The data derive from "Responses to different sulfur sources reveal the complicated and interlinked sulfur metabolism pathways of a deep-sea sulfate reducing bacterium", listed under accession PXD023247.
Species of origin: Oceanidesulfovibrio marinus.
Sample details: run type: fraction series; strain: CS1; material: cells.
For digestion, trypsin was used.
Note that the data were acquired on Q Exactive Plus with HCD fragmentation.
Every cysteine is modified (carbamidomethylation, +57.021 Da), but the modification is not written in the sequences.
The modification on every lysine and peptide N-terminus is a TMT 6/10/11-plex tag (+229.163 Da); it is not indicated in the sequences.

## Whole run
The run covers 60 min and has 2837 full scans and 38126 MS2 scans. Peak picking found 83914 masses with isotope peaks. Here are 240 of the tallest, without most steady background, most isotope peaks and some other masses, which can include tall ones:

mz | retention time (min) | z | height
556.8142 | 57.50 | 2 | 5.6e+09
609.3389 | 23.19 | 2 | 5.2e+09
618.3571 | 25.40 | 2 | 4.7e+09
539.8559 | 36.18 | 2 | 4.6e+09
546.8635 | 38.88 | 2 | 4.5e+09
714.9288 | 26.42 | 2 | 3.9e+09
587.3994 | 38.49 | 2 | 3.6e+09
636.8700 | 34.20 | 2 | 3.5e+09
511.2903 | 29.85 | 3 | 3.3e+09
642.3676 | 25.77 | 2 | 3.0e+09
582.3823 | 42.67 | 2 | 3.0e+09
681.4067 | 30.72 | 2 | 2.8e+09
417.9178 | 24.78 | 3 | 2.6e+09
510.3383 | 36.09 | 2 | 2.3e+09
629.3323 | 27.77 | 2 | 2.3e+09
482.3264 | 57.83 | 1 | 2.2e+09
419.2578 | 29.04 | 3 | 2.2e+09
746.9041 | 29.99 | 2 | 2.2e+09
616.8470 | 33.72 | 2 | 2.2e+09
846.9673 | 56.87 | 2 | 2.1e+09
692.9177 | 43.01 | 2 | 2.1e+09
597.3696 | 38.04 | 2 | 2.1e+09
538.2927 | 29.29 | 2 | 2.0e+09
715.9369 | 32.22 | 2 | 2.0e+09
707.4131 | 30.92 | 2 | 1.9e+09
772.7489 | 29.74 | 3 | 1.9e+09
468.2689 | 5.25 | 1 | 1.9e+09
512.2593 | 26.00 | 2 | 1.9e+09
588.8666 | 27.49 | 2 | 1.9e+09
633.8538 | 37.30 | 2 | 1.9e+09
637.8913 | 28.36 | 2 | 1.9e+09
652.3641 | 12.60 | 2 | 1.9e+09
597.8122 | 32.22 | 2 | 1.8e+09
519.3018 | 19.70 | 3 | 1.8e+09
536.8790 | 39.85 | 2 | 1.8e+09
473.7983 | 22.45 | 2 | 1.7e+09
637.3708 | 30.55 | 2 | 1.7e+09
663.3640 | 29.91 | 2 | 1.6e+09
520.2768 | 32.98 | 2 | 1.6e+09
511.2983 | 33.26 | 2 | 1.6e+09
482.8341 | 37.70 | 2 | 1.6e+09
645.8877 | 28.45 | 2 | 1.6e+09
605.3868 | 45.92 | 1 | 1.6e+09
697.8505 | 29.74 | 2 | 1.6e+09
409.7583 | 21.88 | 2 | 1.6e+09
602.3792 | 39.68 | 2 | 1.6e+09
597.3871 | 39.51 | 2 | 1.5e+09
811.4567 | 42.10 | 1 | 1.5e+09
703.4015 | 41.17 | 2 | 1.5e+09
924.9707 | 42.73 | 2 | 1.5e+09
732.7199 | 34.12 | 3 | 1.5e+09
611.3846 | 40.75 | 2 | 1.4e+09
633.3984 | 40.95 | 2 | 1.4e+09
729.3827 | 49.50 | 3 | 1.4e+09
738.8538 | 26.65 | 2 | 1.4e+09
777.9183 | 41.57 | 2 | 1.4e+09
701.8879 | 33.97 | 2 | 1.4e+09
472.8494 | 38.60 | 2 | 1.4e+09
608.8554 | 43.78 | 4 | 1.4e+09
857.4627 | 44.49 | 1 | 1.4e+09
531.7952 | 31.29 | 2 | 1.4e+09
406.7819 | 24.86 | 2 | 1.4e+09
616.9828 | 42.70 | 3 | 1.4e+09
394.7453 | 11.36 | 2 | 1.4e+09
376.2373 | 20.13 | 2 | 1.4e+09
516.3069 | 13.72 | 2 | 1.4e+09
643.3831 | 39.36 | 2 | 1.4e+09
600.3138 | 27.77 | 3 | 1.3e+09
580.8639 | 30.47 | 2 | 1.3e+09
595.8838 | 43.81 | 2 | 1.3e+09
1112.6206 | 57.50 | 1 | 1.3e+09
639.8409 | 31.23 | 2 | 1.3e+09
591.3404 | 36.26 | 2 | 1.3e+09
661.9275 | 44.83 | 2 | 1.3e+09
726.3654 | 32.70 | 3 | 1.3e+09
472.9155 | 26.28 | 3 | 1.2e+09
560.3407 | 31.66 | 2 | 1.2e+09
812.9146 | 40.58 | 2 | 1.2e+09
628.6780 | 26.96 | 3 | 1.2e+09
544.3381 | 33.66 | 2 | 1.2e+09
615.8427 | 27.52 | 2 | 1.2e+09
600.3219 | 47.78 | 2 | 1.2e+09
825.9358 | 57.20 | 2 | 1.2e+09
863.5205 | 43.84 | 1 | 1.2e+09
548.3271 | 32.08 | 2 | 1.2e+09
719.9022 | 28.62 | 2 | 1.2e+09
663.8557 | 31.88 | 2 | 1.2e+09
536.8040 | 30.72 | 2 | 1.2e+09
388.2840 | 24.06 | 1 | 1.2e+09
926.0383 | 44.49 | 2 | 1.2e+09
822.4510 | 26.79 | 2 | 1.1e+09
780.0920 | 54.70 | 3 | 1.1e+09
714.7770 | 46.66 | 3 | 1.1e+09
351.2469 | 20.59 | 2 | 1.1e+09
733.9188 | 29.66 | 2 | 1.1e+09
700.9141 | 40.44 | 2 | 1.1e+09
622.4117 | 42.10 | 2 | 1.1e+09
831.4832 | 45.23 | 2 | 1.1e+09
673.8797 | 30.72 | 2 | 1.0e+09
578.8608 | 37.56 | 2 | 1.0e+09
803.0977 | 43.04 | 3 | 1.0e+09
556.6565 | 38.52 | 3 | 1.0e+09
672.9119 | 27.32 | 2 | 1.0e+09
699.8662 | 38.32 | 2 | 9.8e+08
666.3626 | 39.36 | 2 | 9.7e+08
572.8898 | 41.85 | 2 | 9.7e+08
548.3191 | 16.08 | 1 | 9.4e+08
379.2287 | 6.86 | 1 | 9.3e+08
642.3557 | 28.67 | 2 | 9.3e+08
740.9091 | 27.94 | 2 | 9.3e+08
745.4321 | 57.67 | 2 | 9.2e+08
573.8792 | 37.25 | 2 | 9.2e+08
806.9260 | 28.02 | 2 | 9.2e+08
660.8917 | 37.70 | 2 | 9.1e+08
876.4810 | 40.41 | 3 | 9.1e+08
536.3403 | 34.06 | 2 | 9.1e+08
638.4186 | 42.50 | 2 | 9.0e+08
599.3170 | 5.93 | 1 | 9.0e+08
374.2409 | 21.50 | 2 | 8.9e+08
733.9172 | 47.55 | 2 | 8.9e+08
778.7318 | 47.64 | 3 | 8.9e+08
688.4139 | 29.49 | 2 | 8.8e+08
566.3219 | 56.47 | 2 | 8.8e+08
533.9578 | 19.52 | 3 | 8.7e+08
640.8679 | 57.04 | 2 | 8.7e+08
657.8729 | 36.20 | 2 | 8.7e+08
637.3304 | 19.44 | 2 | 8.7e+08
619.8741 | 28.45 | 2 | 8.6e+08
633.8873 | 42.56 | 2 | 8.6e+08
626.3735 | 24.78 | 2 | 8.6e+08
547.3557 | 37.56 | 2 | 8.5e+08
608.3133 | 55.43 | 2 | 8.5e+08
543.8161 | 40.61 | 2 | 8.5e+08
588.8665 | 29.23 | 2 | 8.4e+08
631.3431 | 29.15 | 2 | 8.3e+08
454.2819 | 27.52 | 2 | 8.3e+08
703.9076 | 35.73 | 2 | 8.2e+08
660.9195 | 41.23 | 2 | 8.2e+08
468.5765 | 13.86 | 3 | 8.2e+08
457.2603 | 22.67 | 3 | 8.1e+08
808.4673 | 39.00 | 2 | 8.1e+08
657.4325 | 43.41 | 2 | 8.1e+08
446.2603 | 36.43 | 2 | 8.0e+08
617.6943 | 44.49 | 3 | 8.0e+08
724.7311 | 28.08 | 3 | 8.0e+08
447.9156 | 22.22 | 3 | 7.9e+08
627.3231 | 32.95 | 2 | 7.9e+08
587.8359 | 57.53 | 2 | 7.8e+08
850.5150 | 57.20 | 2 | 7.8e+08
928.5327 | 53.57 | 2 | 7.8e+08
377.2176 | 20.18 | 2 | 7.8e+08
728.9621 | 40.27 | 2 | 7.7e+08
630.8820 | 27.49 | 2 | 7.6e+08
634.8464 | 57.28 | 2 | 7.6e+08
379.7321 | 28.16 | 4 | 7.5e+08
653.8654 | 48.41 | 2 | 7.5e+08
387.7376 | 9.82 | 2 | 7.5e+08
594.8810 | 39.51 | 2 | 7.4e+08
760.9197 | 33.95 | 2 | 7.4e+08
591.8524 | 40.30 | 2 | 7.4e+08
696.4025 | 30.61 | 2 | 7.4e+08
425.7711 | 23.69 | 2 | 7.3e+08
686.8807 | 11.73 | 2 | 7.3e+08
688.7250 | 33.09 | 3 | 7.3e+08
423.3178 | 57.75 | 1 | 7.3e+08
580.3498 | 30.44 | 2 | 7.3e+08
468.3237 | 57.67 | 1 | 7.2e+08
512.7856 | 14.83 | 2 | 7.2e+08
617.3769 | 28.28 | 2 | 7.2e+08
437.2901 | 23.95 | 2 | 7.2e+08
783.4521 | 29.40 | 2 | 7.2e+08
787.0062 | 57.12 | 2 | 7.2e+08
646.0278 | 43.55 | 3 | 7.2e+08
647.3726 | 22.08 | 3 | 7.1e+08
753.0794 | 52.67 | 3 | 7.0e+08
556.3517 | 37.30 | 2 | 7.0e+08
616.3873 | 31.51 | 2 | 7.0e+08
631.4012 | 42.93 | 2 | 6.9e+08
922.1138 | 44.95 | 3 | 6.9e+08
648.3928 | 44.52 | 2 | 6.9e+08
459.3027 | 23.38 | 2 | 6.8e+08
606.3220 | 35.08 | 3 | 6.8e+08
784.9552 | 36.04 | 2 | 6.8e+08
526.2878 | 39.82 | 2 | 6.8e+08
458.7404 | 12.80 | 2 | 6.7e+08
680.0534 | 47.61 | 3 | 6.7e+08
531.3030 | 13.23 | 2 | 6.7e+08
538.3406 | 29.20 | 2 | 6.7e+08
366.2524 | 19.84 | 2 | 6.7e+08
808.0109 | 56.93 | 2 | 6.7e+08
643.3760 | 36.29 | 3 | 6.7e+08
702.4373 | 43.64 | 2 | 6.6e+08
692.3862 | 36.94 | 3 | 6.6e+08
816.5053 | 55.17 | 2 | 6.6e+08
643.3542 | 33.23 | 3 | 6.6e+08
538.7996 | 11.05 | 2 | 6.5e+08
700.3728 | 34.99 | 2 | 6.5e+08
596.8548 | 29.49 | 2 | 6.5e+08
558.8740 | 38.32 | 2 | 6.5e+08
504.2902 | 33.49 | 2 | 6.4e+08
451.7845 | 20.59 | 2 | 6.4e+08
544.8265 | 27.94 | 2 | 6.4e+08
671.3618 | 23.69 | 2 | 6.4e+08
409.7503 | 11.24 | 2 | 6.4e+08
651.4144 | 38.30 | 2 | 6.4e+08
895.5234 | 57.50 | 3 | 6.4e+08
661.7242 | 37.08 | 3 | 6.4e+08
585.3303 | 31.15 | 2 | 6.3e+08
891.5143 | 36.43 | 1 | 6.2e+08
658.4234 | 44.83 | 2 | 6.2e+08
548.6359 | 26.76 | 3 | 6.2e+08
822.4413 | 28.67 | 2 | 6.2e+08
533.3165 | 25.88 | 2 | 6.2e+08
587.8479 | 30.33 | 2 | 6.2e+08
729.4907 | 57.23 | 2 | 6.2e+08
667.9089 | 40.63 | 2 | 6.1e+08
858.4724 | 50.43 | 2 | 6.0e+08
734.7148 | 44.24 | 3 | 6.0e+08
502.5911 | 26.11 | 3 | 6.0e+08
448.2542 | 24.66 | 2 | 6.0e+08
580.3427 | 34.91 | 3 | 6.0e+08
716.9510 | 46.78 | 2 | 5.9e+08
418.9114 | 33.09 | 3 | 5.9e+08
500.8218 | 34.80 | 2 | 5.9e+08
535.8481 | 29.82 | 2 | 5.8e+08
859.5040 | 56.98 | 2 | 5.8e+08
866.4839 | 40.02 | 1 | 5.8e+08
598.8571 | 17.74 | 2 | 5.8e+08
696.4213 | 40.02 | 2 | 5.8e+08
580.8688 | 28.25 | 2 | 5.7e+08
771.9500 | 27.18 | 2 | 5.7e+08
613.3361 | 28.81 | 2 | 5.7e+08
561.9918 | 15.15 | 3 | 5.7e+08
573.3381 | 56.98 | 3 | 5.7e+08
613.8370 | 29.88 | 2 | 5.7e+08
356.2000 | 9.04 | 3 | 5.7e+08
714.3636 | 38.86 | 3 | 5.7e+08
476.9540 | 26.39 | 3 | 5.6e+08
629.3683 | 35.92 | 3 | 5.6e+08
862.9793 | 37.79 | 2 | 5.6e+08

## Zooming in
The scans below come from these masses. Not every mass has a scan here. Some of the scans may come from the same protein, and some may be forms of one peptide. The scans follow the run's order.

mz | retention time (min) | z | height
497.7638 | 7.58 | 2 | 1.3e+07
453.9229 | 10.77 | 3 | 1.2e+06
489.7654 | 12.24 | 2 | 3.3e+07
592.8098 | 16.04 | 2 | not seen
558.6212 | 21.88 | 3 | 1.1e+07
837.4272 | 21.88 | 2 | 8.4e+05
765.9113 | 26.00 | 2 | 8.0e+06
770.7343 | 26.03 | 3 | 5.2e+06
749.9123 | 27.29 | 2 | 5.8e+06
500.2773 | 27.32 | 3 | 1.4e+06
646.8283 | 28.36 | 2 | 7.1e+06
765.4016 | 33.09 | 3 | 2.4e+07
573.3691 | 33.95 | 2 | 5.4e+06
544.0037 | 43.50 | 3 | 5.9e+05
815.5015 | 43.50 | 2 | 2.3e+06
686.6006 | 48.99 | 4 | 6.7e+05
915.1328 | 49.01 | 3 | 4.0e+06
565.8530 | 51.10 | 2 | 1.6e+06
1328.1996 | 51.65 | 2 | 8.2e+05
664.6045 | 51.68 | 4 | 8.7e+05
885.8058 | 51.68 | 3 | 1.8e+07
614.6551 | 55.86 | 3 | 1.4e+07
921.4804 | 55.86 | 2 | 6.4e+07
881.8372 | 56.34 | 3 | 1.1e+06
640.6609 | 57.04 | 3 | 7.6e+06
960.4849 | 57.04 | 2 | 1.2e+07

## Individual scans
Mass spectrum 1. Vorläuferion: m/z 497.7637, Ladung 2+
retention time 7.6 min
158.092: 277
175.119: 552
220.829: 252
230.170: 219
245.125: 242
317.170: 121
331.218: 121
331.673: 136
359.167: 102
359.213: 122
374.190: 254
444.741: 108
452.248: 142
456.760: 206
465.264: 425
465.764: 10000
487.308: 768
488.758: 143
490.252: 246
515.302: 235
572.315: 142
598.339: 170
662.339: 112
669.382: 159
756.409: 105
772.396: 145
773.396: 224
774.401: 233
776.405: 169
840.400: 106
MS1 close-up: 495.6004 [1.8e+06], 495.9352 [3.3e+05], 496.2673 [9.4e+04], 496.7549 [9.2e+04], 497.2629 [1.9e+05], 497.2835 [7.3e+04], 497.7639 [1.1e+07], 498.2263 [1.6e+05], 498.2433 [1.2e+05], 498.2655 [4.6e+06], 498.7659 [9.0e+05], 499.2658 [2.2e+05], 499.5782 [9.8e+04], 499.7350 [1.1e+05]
Candidate: EGVM[+15.9949]ASR (prob. 99%)
Fragment matches:
175.12 y1+
359.21 b1+
515.30 b3+
662.34 b4+
158.09 y1-NH3+
245.13 y2-NH3+
572.32 y6-CH4SO+
598.34 b4-CH4SO+
756.41 b6-CH4SO+
331.22 a1+
487.31 a3+
465.76 prec-CH4SO++
488.76 prec-H2O++
230.17 whole tag

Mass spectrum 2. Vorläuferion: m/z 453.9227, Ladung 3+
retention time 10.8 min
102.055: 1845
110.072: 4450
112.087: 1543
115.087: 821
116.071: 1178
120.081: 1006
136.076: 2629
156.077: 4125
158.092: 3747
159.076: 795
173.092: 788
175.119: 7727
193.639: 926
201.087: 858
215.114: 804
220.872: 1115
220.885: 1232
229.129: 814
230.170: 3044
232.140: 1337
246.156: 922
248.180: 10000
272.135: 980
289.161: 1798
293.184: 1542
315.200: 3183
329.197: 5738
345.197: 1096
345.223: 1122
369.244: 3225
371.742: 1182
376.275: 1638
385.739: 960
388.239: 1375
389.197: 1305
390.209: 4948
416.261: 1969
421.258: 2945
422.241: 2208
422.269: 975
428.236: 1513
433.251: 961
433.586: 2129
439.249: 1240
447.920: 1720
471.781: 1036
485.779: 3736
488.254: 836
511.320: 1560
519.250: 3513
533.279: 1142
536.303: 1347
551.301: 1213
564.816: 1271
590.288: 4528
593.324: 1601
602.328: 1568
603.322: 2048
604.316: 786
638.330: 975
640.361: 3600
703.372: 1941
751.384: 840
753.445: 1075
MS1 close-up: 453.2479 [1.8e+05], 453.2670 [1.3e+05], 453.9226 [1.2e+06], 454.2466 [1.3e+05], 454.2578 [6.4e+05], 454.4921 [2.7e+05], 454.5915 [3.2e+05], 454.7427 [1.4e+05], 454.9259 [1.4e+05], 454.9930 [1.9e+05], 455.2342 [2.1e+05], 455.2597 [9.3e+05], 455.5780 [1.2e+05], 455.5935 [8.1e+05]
Candidate: RAAELAETGGR (prob. 99%)
Fragment matches:
175.12 y1+
232.14 y2+
289.16 y3+
390.21 y4+
519.25 y5+
590.29 y6+
703.37 y7+
193.64 b1++
329.20 b4++
385.74 b5++
421.26 b6++
485.78 b7++
536.30 b8++
564.82 b9++
593.32 b10++
158.09 y1-NH3+
215.11 y2-NH3+
272.14 y3-NH3+
511.32 b3-NH3+
640.36 b4-NH3+
753.45 b5-NH3+
447.92 prec-H2O+++
159.08 int. TG
173.09 int. AE-CO
201.09 int. AE
102.06 immonium E
112.09 immonium R-NH3
230.17 whole tag

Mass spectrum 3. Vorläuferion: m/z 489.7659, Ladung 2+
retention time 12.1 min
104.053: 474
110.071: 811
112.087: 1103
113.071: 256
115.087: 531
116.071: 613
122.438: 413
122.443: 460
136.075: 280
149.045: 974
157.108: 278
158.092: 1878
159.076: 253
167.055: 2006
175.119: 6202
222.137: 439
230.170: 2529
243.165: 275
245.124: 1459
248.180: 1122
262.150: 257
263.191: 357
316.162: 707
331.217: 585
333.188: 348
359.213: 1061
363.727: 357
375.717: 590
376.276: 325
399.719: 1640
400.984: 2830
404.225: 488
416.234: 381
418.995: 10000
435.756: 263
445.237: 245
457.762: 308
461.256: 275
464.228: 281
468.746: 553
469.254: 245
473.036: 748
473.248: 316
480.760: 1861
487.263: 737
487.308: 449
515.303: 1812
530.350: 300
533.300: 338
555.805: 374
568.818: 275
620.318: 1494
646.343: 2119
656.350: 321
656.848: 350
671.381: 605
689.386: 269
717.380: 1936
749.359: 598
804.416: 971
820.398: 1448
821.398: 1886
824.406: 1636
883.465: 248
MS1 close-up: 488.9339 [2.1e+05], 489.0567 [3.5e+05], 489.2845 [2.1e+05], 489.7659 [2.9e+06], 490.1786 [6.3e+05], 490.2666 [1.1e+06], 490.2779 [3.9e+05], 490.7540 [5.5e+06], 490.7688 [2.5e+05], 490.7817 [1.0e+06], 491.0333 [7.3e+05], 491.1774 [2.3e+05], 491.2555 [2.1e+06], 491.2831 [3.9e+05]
Relative to scan 1, the neutral mass is about 16.00 Da lighter. The peaks in common include that scan's b1+, b3+ and y1+. Moved by the same mass: that scan's b4+ to 646.34.
Candidate: EGVMASR (prob. 99%)
Fragment matches:
175.12 y1+
262.15 y2+
333.19 y3+
464.23 y4+
620.32 y6+
359.21 b1+
416.23 b2+
515.30 b3+
646.34 b4+
717.38 b5+
804.42 b6+
157.11 y1-H2O+
158.09 y1-NH3+
245.12 y2-NH3+
316.16 y3-NH3+
331.22 a1+
487.31 a3+
689.39 a5+
480.76 prec-H2O++
104.05 immonium M
112.09 immonium R-NH3
230.17 whole tag

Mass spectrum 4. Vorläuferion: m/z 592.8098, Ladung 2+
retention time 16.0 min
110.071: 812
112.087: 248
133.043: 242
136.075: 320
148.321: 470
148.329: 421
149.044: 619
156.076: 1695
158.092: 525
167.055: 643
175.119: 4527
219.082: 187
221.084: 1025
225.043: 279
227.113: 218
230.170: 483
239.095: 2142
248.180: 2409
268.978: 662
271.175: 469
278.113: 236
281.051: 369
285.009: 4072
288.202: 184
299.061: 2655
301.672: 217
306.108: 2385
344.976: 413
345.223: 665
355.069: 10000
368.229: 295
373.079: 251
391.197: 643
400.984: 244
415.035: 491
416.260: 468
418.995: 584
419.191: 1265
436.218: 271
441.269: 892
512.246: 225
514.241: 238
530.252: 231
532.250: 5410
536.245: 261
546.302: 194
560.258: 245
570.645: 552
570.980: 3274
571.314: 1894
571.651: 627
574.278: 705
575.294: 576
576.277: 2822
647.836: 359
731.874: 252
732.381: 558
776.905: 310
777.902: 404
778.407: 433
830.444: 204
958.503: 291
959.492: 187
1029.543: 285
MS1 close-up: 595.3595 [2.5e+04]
Candidate: not identified

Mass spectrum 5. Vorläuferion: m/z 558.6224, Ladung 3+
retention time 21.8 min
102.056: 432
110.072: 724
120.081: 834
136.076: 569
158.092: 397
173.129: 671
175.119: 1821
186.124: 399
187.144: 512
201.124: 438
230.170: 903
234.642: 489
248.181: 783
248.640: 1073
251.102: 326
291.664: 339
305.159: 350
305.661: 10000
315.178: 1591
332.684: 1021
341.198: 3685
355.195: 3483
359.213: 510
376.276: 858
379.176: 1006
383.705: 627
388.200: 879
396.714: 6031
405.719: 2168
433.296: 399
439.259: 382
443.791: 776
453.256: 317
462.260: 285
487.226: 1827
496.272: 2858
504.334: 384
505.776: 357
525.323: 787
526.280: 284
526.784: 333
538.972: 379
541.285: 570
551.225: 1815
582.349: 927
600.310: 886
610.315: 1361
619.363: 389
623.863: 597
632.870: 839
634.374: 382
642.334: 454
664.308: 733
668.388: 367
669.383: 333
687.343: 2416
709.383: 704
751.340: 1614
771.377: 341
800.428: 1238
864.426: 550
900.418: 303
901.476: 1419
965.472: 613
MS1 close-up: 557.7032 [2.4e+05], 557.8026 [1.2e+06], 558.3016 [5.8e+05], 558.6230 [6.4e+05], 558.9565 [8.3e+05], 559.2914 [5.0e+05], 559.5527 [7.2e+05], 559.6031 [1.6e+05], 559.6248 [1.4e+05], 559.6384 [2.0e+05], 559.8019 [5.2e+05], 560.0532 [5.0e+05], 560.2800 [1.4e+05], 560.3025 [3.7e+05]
Candidate: EHNVTLSLGDGM[+15.9949]R (prob. 99%)
Fragment matches:
175.12 y1+
379.18 y3+
551.23 y5+
664.31 y6+
751.34 y7+
864.43 y8+
965.47 y9+
359.21 b1+
496.27 b2+
248.64 b2++
610.32 b3+
305.66 b3++
709.38 b4+
355.20 b4++
405.72 b5++
462.26 b6++
505.78 b7++
158.09 y1-NH3+
315.18 y3-CH4SO+
487.23 y5-CH4SO+
600.31 y6-CH4SO+
687.34 y7-CH4SO+
800.43 y8-CH4SO+
901.48 y9-CH4SO+
396.71 b5-H2O++
453.26 b6-H2O++
173.13 int. VT-CO
201.12 int. VT
102.06 immonium E
110.07 immonium H
230.17 whole tag

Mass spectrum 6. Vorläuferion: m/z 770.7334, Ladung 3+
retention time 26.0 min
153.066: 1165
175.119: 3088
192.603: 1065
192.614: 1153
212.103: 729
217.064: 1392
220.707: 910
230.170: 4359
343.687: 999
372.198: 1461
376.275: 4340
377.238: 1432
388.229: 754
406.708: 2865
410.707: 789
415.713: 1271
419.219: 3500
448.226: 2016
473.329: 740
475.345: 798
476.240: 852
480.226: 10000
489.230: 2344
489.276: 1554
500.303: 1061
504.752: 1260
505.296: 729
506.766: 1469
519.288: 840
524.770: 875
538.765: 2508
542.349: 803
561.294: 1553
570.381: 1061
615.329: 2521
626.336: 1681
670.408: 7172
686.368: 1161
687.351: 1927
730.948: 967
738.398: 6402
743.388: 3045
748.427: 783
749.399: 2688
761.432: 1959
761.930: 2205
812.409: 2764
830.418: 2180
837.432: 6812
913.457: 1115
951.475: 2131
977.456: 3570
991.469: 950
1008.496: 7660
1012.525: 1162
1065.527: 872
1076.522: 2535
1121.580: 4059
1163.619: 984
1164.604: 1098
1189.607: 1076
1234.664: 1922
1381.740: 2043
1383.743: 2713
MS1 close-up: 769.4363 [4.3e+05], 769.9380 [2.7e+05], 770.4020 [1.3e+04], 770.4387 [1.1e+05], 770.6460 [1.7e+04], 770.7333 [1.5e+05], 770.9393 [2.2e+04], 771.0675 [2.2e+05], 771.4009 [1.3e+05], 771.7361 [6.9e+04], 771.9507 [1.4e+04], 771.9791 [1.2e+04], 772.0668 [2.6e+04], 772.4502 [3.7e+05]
Candidate: NGVDAGSM[+15.9949]VLLGNPNHTNVR (prob. 99%)
Fragment matches:
175.12 y1+
388.23 y3+
489.28 y4+
626.34 y5+
837.43 y7+
419.22 y7++
951.48 y8+
476.24 y8++
1008.50 y9+
504.75 y9++
1121.58 y10+
561.29 y10++
1234.66 y11+
500.30 b3+
615.33 b4+
686.37 b5+
743.39 b6+
830.42 b7+
977.46 b8+
1076.52 b9+
1189.61 b10+
410.71 y7-NH3++
991.47 y9-NH3+
812.41 b7-H2O+
913.46 b8-CH4SO+
1012.53 b9-CH4SO+
749.40 prec-CH4SO+++
212.10 int. NP
230.17 whole tag

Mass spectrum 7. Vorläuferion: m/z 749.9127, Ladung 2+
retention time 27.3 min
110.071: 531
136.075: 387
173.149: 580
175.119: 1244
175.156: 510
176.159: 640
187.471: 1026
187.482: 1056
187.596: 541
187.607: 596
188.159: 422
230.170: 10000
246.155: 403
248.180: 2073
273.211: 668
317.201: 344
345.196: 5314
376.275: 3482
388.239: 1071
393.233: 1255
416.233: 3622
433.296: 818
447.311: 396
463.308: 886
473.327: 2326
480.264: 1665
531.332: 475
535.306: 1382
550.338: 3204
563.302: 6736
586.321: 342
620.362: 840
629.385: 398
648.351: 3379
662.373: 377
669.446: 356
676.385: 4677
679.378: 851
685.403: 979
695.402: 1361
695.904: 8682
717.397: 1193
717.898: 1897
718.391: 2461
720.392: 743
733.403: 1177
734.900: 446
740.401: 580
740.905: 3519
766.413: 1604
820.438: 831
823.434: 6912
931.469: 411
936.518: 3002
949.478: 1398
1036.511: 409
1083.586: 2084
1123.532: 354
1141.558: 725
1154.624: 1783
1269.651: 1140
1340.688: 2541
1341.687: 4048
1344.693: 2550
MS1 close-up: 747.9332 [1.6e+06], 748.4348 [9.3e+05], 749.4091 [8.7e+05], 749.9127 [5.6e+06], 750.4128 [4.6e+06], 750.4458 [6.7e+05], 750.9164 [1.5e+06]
Candidate: DAFIGSESSK (prob. 99%)
Fragment matches:
376.28 y1+
463.31 y2+
550.34 y3+
679.38 y4+
766.41 y5+
823.43 y6+
936.52 y7+
1083.59 y8+
1154.62 y9+
345.20 b1+
416.23 b2+
563.30 b3+
676.39 b4+
733.40 b5+
820.44 b6+
949.48 b7+
1036.51 b8+
931.47 b7-H2O+
317.20 a1+
388.24 a2+
535.31 a3+
740.91 prec-H2O++
230.17 whole tag

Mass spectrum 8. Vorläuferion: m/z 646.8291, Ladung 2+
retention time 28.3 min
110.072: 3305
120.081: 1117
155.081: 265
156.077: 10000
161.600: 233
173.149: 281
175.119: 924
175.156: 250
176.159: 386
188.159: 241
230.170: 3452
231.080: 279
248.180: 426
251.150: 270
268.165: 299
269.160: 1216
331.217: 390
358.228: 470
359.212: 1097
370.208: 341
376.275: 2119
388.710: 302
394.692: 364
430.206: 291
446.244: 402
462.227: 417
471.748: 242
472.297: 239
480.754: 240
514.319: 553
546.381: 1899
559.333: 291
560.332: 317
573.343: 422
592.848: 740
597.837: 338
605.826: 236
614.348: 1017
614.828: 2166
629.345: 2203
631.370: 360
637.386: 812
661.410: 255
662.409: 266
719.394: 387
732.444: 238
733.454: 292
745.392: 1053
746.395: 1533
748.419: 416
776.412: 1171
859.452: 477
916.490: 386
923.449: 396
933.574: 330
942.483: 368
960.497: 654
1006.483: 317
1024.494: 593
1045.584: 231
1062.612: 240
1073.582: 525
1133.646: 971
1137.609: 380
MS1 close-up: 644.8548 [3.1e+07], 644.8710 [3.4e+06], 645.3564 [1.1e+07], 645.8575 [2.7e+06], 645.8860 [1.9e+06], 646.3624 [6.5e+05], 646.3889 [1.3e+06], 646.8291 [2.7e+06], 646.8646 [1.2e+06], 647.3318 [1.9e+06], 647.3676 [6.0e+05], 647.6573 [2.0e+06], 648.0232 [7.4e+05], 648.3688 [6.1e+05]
Candidate: QGVDFM[+15.9949]TLH (prob. 99%)
Fragment matches:
156.08 y1+
269.16 y2+
370.21 y3+
358.23 b1+
514.32 b3+
629.35 b4+
776.41 b5+
923.45 b6+
1024.49 b7+
251.15 y2-H2O+
859.45 b6-CH4SO+
960.50 b7-CH4SO+
1006.48 b7-H2O+
1073.58 b8-CH4SO+
748.42 a5+
614.83 prec-CH4SO++
110.07 immonium H
120.08 immonium F
230.17 whole tag

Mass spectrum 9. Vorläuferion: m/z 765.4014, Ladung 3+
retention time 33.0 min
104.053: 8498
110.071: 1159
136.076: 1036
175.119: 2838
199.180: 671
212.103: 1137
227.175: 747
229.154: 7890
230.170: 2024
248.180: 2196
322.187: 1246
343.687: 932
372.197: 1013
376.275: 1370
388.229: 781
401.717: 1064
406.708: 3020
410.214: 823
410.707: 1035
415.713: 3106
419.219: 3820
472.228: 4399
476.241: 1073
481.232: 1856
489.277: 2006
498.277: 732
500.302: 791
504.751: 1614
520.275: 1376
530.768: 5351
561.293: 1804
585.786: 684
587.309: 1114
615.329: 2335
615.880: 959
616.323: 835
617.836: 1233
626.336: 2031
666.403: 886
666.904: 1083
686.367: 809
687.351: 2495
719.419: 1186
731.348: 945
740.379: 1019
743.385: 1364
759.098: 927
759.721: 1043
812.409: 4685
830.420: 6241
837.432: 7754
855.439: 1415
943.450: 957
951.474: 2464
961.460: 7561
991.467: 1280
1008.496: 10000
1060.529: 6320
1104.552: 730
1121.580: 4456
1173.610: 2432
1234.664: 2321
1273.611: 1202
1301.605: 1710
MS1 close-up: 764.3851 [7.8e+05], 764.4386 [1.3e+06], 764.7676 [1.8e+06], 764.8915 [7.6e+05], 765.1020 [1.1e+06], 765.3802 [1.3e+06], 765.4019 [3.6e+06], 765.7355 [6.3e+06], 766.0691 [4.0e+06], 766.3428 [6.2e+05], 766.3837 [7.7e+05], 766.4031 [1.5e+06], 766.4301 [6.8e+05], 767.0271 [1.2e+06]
Against scan 6, the neutral mass is about 16.00 Da lighter. Recurring here: scan 6's y7++, y8+, y8++, y9+, y9++, y10+, y10++ and y11+. Moved by the same mass: that scan's b8+ to 961.46, b9+ to 1060.53, b10+ to 1173.61.
Candidate: NGVDAGSMVLLGNPNHTNVR (prob. 99%)
Fragment matches:
175.12 y1+
388.23 y3+
489.28 y4+
626.34 y5+
740.38 y6+
837.43 y7+
419.22 y7++
951.47 y8+
476.24 y8++
1008.50 y9+
504.75 y9++
1121.58 y10+
561.29 y10++
1234.66 y11+
617.84 y11++
500.30 b3+
615.33 b4+
686.37 b5+
743.39 b6+
830.42 b7+
961.46 b8+
1060.53 b9+
1173.61 b10+
410.21 y7-H2O++
410.71 y7-NH3++
991.47 y9-NH3+
1104.55 y10-NH3+
812.41 b7-H2O+
943.45 b8-H2O+
759.72 prec-NH3+++
199.18 int. LL-CO
212.10 int. NP
227.18 int. LL
104.05 immonium M
110.07 immonium H
230.17 whole tag

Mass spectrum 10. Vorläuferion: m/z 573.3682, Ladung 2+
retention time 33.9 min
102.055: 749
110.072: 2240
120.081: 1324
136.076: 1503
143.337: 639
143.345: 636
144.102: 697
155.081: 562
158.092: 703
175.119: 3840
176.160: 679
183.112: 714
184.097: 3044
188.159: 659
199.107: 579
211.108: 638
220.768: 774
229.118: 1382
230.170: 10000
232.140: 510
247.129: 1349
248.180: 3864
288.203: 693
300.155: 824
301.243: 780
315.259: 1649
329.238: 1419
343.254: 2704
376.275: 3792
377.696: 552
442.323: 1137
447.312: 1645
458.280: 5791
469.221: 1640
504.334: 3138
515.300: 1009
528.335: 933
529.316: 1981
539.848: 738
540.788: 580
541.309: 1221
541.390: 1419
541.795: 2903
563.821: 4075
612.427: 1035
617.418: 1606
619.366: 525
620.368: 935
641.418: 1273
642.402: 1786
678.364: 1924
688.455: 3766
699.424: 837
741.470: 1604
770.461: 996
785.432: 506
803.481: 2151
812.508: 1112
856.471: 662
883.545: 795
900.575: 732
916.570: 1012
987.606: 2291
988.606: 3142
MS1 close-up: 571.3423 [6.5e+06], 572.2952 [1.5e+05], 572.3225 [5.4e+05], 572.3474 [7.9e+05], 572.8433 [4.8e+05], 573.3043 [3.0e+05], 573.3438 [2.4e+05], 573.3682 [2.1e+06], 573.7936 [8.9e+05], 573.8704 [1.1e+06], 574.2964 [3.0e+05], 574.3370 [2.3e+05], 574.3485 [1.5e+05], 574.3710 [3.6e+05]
Candidate: LN[+0.9840]ALGAK (prob. 99%)
Fragment matches:
376.28 y1+
447.31 y2+
504.33 y3+
617.42 y4+
688.46 y5+
803.48 y6+
343.25 b1+
458.28 b2+
529.32 b3+
642.40 b4+
699.42 b5+
770.46 b6+
315.26 a1+
300.16 int. N[+0.9840]AL
230.17 whole tag

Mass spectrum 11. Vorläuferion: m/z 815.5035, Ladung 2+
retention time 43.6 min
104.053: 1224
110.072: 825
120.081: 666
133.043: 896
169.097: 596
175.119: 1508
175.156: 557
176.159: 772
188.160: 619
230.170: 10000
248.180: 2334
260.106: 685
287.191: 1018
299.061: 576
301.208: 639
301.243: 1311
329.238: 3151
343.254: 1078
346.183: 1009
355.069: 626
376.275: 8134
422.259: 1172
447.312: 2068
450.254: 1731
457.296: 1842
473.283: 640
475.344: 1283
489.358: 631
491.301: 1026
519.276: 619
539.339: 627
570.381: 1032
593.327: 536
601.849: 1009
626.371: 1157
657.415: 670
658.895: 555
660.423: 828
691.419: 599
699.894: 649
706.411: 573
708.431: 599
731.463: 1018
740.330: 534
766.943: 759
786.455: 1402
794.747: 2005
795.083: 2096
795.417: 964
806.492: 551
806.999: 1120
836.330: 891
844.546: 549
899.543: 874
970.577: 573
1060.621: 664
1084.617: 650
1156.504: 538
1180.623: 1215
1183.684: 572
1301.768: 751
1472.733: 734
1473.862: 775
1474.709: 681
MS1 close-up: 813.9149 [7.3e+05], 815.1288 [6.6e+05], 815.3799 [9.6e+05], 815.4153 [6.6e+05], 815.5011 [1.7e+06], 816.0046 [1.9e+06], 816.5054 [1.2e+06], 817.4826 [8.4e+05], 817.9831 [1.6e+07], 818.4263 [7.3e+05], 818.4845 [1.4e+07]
Candidate: VQLSEIANVAK (prob. 99%)
Fragment matches:
376.28 y1+
447.31 y2+
660.42 y4+
731.46 y5+
844.55 y6+
1060.62 y8+
1301.77 y10+
329.24 b1+
457.30 b2+
570.38 b3+
657.42 b4+
786.46 b5+
899.54 b6+
970.58 b7+
1084.62 b8+
1183.68 b9+
301.24 a1+
806.49 prec-H2O++
230.17 whole tag

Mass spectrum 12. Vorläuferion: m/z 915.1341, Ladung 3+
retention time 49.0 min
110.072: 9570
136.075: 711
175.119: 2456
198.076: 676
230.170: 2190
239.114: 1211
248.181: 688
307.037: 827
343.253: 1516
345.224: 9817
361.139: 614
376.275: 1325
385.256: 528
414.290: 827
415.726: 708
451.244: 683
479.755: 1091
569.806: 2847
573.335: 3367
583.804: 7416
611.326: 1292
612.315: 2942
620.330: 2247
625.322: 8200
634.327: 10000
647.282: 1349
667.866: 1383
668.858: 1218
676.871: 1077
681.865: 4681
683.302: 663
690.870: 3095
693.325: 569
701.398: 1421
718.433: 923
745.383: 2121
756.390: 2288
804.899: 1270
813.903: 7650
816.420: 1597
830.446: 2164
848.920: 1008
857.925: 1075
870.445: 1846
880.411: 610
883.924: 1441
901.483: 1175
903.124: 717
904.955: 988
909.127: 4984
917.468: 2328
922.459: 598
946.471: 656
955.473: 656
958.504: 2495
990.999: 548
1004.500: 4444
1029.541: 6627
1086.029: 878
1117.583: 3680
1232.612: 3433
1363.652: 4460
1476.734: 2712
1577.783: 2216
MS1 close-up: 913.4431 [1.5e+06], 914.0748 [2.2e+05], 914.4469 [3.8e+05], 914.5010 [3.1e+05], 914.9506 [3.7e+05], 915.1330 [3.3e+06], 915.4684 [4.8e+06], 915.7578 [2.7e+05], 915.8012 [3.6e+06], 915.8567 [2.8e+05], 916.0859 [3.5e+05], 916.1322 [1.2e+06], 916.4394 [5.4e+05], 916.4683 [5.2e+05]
Candidate: LASAEEAGAHTIMDLSTAGDLDGIR (prob. 99%)
Fragment matches:
175.12 y1+
345.22 y3+
573.34 y5+
745.38 y7+
816.42 y8+
917.47 y9+
1004.50 y10+
1117.58 y11+
1232.61 y12+
1363.65 y13+
1476.73 y14+
1577.78 y15+
857.93 y16++
343.25 b1+
414.29 b2+
701.40 b5+
830.45 b6+
901.48 b7+
958.50 b8+
1029.54 b9+
583.80 b10++
634.33 b11++
690.87 b12++
756.39 b13++
813.90 b14++
870.45 b15++
1086.03 b20++
848.92 y16-H2O++
625.32 b11-H2O++
681.87 b12-H2O++
804.90 b14-H2O++
904.96 b16-H2O++
955.47 b17-H2O++
991.00 b18-H2O++
909.13 prec-H2O+++
239.11 int. HT
110.07 immonium H
230.17 whole tag

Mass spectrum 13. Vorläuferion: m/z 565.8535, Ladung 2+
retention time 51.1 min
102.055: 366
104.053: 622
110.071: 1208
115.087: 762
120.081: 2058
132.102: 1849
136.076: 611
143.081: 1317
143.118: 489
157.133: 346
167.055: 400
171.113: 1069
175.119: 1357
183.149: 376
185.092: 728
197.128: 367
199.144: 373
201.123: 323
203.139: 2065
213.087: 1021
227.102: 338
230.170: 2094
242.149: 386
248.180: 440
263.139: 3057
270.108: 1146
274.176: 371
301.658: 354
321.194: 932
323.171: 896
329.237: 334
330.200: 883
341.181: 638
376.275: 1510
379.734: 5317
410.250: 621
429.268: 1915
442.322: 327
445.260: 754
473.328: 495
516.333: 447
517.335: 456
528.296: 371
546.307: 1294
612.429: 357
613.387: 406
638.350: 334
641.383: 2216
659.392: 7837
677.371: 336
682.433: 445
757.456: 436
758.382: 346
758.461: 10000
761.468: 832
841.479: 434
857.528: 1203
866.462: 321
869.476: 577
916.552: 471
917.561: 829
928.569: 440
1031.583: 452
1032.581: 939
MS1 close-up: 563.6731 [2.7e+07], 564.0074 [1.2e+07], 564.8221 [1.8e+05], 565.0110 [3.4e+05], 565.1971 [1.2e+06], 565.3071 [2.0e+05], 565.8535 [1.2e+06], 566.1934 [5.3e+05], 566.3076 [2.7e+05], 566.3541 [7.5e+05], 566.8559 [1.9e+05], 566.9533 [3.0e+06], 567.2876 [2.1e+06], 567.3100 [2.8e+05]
Candidate: ASASLVVAAL (prob. 99%)
Fragment matches:
132.10 y1+
203.14 y2+
274.18 y3+
546.31 b4+
659.39 b5+
758.46 b6+
857.53 b7+
928.57 b8+
528.30 b4-H2O+
641.38 b5-H2O+
242.15 int. VAA
230.17 whole tag

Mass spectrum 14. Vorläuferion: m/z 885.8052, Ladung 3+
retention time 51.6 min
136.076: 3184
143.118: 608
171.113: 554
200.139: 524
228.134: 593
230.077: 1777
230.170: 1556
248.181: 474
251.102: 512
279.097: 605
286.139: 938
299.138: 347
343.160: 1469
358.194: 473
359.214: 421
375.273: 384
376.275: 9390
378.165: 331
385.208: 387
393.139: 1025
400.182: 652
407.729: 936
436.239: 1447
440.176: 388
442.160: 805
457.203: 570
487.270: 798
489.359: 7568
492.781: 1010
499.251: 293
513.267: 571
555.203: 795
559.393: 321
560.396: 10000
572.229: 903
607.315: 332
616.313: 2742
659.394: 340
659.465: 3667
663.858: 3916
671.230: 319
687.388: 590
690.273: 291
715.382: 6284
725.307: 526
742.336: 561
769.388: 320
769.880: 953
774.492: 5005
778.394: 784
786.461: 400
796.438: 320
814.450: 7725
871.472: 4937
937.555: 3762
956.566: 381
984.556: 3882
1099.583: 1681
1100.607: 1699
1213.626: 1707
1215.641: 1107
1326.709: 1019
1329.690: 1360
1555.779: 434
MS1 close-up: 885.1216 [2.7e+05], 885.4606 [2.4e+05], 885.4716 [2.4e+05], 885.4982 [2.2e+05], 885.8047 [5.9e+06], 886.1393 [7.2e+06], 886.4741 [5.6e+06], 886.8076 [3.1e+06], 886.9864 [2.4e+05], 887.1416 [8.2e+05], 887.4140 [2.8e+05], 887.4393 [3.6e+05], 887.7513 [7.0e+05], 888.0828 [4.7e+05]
Candidate: EGAEVVGIDNLNDYYDVALK (prob. 99%)
Fragment matches:
376.28 y1+
489.36 y2+
560.40 y3+
659.47 y4+
774.49 y5+
937.56 y6+
1215.64 y8+
1329.69 y9+
359.21 b1+
487.27 b3+
616.31 b4+
715.38 b5+
814.45 b6+
871.47 b7+
984.56 b8+
1099.58 b9+
1213.63 b10+
1326.71 b11+
1555.78 b13+
796.44 b6-H2O+
687.39 a5+
956.57 a8+
143.12 int. GI-CO
171.11 int. GI
200.14 int. NL-CO
228.13 int. NL
230.08 int. DN
251.10 int. DY-CO
279.10 int. DY
286.14 int. GID
343.16 int. IDN
378.17 int. YDV
385.21 int. EVVG
393.14 int. NDY
400.18 int. GIDN
442.16 int. DYY
457.20 int. DNLN
136.08 immonium Y
230.17 whole tag

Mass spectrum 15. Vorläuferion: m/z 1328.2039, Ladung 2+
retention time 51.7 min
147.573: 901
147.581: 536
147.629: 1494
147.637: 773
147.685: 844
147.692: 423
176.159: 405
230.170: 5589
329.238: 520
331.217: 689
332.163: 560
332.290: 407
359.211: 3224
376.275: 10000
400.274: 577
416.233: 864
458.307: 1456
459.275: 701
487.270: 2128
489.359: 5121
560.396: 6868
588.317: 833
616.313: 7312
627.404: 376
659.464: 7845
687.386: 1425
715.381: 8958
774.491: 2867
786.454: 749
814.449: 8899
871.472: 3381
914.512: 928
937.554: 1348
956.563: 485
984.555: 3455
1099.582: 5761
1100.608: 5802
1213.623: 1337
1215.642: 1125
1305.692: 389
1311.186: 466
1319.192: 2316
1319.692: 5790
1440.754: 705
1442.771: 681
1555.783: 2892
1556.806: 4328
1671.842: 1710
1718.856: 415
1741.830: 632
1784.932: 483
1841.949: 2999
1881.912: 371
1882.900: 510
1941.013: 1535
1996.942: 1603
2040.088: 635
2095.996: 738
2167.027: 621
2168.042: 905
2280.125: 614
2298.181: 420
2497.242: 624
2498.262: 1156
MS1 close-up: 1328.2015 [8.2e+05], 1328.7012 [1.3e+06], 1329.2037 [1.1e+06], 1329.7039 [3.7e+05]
Same neutral mass as scan 14, in a different charge state and at about the same time. The peaks in common include that scan's b13+, y1+, y2+, y3+, y4+, y5+, y6+ and y8+.
Candidate: EGAEVVGIDNLNDYYDVALK (prob. 99%)
Fragment matches:
376.28 y1+
489.36 y2+
560.40 y3+
659.46 y4+
774.49 y5+
937.55 y6+
1100.61 y7+
1215.64 y8+
1442.77 y10+
1556.81 y11+
1671.84 y12+
1784.93 y13+
1841.95 y14+
1941.01 y15+
2040.09 y16+
359.21 b1+
416.23 b2+
487.27 b3+
616.31 b4+
715.38 b5+
814.45 b6+
871.47 b7+
984.56 b8+
1099.58 b9+
1213.62 b10+
1440.75 b12+
1555.78 b13+
1718.86 b14+
1881.91 b15+
1996.94 b16+
2096.00 b17+
2167.03 b18+
2280.13 b19+
331.22 a1+
459.28 a3+
588.32 a4+
687.39 a5+
786.45 a6+
956.56 a8+
1319.19 prec-H2O++
1319.69 prec-NH3++
230.17 whole tag
1882.90 b15+ isotope
2168.04 b18+ isotope

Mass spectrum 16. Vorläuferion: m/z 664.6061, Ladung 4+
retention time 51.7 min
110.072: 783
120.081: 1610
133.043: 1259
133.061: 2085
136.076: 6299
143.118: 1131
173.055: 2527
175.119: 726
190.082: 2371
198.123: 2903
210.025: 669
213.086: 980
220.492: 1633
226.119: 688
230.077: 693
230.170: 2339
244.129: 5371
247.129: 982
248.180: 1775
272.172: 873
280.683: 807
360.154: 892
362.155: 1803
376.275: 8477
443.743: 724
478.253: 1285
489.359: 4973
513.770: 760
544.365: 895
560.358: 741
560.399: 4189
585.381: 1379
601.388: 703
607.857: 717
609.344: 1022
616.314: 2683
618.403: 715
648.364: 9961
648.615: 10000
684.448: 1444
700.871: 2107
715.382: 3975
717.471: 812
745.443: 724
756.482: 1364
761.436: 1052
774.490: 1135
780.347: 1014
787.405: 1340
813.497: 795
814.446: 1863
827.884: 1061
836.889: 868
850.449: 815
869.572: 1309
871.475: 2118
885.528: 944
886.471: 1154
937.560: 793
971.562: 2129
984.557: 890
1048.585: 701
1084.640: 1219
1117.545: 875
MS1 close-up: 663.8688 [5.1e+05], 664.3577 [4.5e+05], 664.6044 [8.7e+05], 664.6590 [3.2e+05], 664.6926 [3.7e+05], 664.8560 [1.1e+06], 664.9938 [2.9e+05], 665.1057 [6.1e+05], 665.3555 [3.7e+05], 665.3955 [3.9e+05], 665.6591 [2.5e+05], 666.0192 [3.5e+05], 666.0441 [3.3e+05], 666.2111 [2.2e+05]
The same neutral mass as scan 14, in a different charge state and at about the same time. Recurring here: scan 14's b6+, b7+, b8+, y1+, y2+, y3+, y5+ and y6+.
Candidate: EGAEVVGIDNLNDYYDVALK (prob. 99%)
Fragment matches:
376.28 y1+
489.36 y2+
560.40 y3+
774.49 y5+
937.56 y6+
616.31 b4+
715.38 b5+
814.45 b6+
871.48 b7+
984.56 b8+
756.48 y5-H2O+
136.08 immonium Y
230.17 whole tag

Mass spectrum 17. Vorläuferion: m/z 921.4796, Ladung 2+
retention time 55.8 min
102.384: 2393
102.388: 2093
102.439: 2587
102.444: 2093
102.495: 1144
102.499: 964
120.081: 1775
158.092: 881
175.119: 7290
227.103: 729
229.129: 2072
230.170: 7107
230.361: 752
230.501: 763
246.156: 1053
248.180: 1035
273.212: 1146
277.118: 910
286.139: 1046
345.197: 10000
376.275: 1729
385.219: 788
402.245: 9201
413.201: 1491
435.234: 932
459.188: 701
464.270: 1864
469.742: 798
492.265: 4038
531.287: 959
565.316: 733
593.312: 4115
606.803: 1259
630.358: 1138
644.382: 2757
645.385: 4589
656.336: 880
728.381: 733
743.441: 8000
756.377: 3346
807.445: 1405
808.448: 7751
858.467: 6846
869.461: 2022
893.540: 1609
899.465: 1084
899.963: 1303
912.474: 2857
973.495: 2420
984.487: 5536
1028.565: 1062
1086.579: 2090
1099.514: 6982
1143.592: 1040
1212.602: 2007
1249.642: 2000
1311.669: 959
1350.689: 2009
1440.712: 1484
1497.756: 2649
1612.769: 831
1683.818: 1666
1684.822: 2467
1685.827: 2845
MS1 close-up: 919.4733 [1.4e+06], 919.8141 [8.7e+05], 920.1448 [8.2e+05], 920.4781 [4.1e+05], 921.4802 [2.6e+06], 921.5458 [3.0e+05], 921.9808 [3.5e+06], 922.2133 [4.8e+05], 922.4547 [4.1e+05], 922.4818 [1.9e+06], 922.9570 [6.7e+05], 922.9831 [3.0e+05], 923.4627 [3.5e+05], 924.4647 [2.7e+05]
Candidate: DFTYIDDIVEGVAR (prob. 99%)
Fragment matches:
175.12 y1+
246.16 y2+
402.25 y4+
531.29 y5+
630.36 y6+
743.44 y7+
858.47 y8+
973.50 y9+
1086.58 y10+
1249.64 y11+
1350.69 y12+
345.20 b1+
492.27 b2+
593.31 b3+
756.38 b4+
869.46 b5+
984.49 b6+
1099.51 b7+
1212.60 b8+
1311.67 b9+
1440.71 b10+
158.09 y1-NH3+
229.13 y2-NH3+
385.22 y4-NH3+
464.27 a2+
565.32 a3+
728.38 a4+
912.47 prec-H2O++
286.14 int. VEG
120.08 immonium F
230.17 whole tag

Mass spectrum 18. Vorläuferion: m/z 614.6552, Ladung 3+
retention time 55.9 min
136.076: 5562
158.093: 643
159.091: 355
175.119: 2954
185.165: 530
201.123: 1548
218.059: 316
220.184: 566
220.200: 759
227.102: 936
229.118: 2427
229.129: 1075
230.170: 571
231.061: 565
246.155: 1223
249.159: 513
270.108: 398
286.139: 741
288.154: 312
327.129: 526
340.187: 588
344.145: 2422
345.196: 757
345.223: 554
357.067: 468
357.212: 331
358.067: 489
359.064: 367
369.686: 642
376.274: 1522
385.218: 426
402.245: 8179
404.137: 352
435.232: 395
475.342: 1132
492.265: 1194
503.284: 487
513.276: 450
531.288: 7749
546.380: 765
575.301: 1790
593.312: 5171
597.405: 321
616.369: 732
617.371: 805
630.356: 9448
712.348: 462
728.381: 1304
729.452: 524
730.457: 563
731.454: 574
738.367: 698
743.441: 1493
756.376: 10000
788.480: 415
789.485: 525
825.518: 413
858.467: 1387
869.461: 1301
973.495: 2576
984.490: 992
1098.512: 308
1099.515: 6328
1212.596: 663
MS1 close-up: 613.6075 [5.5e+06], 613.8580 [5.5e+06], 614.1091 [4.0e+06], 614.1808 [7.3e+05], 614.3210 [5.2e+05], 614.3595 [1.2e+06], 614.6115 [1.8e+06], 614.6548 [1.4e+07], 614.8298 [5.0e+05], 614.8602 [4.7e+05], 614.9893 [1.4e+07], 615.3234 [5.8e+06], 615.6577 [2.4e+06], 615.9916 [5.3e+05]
The same neutral mass as scan 17, in a different charge state and at about the same time. The peaks in common include that scan's y1+, y2+, y4+, y5+, y6+, y7+, y8+ and y9+.
Candidate: DFTYIDDIVEGVAR (prob. 99%)
Fragment matches:
175.12 y1+
246.16 y2+
345.22 y3+
402.25 y4+
531.29 y5+
630.36 y6+
743.44 y7+
858.47 y8+
973.50 y9+
345.20 b1+
492.27 b2+
593.31 b3+
756.38 b4+
869.46 b5+
984.49 b6+
1099.52 b7+
1212.60 b8+
158.09 y1-NH3+
229.13 y2-NH3+
385.22 y4-NH3+
513.28 y5-H2O+
575.30 b3-H2O+
738.37 b4-H2O+
728.38 a4+
201.12 int. ID-CO
229.12 int. ID
231.06 int. DD
286.14 int. VEG
344.15 int. IDD
136.08 immonium Y
230.17 whole tag
Likely also present: LCLIPGDGIGPEIVNQAVK/4 at m/z 613.61, with y1+ 376.27, y2+ 475.34, b2+ 503.28, y3+ 546.38, b3+ 616.37, b4+ 729.45, y5+ 788.48

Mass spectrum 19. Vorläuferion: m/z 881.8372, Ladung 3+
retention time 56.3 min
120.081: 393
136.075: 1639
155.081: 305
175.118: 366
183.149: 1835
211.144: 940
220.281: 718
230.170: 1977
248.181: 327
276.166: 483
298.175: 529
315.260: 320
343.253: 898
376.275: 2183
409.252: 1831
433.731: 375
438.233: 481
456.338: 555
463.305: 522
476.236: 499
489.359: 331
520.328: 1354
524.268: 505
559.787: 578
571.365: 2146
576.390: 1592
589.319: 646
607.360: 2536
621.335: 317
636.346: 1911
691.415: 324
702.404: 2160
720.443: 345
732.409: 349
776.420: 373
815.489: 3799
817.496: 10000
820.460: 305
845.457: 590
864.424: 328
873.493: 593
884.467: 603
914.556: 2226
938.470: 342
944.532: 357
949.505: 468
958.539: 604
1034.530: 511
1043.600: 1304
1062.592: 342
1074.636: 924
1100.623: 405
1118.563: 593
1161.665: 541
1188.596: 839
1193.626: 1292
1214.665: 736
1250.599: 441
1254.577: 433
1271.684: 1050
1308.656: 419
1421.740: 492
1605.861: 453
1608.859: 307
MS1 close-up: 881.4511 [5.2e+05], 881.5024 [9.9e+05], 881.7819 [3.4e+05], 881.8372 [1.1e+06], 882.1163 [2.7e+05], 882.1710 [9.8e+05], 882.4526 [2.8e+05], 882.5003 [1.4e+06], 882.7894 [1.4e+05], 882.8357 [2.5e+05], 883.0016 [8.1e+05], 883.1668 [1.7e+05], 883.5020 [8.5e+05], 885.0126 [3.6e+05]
Candidate: MDILIVEGNGPLSGTVPISGSK selected as M+1 (prob. 99%)
Fragment matches:
376.28 y1+
463.31 y2+
520.33 y3+
607.36 y4+
720.44 y5+
817.50 y6+
409.25 y6++
1074.64 y9+
1161.67 y10+
476.24 b2+
589.32 b3+
702.40 b4+
815.49 b5+
914.56 b6+
1043.60 b7+
1100.62 b8+
1214.67 b9+
1271.68 b10+
1608.86 b14-NH3+
155.08 int. GP
183.15 int. PL-CO
211.14 int. PL
298.18 int. PLS
230.17 whole tag

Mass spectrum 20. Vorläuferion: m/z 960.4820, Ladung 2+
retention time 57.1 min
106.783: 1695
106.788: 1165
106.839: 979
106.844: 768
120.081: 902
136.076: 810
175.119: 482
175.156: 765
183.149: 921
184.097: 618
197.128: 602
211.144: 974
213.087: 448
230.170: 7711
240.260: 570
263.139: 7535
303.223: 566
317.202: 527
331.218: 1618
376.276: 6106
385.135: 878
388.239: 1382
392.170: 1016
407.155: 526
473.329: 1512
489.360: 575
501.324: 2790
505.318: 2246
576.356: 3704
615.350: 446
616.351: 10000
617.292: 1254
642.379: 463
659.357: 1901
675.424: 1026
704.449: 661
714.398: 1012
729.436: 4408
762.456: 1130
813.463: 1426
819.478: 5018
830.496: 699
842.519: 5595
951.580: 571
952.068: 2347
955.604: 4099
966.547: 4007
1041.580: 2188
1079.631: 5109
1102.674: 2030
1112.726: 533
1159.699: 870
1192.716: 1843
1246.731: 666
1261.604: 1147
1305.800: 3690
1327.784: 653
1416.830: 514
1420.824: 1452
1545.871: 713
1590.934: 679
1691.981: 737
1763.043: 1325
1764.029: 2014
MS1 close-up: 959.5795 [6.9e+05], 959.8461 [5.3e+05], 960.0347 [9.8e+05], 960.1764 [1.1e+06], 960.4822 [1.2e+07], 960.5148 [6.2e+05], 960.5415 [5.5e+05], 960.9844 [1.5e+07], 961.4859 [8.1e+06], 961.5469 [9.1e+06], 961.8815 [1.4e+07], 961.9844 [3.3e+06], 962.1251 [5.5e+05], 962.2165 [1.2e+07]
Candidate: SNLDGFFYILEGCR (prob. 90%)
Fragment matches:
175.12 y1+
392.17 y3+
1261.60 y10+
317.20 b1+
659.36 b4+
120.08 immonium F
136.08 immonium Y
230.17 whole tag

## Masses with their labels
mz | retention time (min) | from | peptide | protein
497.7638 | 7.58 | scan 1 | EGVM[+15.9949]ASR | thiC
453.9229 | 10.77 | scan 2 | RAAELAETGGR | thiC
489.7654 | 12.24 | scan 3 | EGVMASR | thiC
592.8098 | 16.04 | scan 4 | unknown | -
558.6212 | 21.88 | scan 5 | EHNVTLSLGDGM[+15.9949]R | thiC
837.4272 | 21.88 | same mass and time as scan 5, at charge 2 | EHNVTLSLGDGM[+15.9949]R | thiC
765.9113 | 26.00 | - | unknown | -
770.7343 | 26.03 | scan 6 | NGVDAGSM[+15.9949]VLLGNPNHTNVR | thiC
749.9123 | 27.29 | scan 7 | DAFIGSESSK | Multidrug efflux pump subunit AcrB (A0A6P1ZGU5)
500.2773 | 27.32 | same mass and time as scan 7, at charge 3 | DAFIGSESSK | Multidrug efflux pump subunit AcrB (A0A6P1ZGU5)
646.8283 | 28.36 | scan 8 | QGVDFM[+15.9949]TLH | thiC
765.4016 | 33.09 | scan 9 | NGVDAGSMVLLGNPNHTNVR | thiC
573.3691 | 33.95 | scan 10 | LN[+0.9840]ALGAK | murA
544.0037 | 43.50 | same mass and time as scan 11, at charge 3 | VQLSEIANVAK | Multidrug efflux pump subunit AcrB (A0A6P1ZGU5)
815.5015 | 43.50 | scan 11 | VQLSEIANVAK | Multidrug efflux pump subunit AcrB (A0A6P1ZGU5)
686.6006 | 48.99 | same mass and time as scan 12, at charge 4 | LASAEEAGAHTIMDLSTAGDLDGIR | thiC
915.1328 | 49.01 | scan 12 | LASAEEAGAHTIMDLSTAGDLDGIR | thiC
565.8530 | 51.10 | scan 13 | ASASLVVAAL | murA
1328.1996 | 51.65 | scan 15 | EGAEVVGIDNLNDYYDVALK | NAD-dependent epimerase (A0ABX6NK30)
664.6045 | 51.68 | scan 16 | EGAEVVGIDNLNDYYDVALK | NAD-dependent epimerase (A0ABX6NK30)
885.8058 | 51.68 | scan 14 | EGAEVVGIDNLNDYYDVALK | NAD-dependent epimerase (A0ABX6NK30)
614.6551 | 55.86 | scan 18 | DFTYIDDIVEGVAR | NAD-dependent epimerase (A0ABX6NK30)
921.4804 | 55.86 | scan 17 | DFTYIDDIVEGVAR | NAD-dependent epimerase (A0ABX6NK30)
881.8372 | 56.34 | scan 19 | MDILIVEGNGPLSGTVPISGSK selected as M+1 | murA
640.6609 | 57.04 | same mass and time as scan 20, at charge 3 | SNLDGFFYILEGCR | NAD-dependent epimerase (A0ABX6NK30)
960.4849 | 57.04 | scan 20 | SNLDGFFYILEGCR | NAD-dependent epimerase (A0ABX6NK30)

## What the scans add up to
- Scans 1, 2, 3, 5, 6, 8, 9 and 12: 6 peptides of Phosphomethylpyrimidine synthase (thiC, A0ABX6NIP5). These scans cover residues 34-53, 85-109, 157-165, 171-181, 219-231 and 346-352 of its 425 residues.
- Scans 7 and 11: 2 peptides of Multidrug efflux pump subunit AcrB (DQK91_10065, A0A6P1ZGU5). These scans cover residues 739-748 and 786-796 of its 1047 residues.
- Scans 10, 13 and 19: 3 peptides of UDP-N-acetylglucosamine 1-carboxyvinyltransferase (murA, A0ABX6NIE7). These scans cover residues 1-22, 374-383 and 408-414 of its 420 residues.
- Scans 14, 15, 16, 17, 18 and 20: 3 peptides of NAD-dependent epimerase (E8L03_14295, A0ABX6NK30). These scans cover residues 23-42, 102-115 and 218-231 of its 336 residues.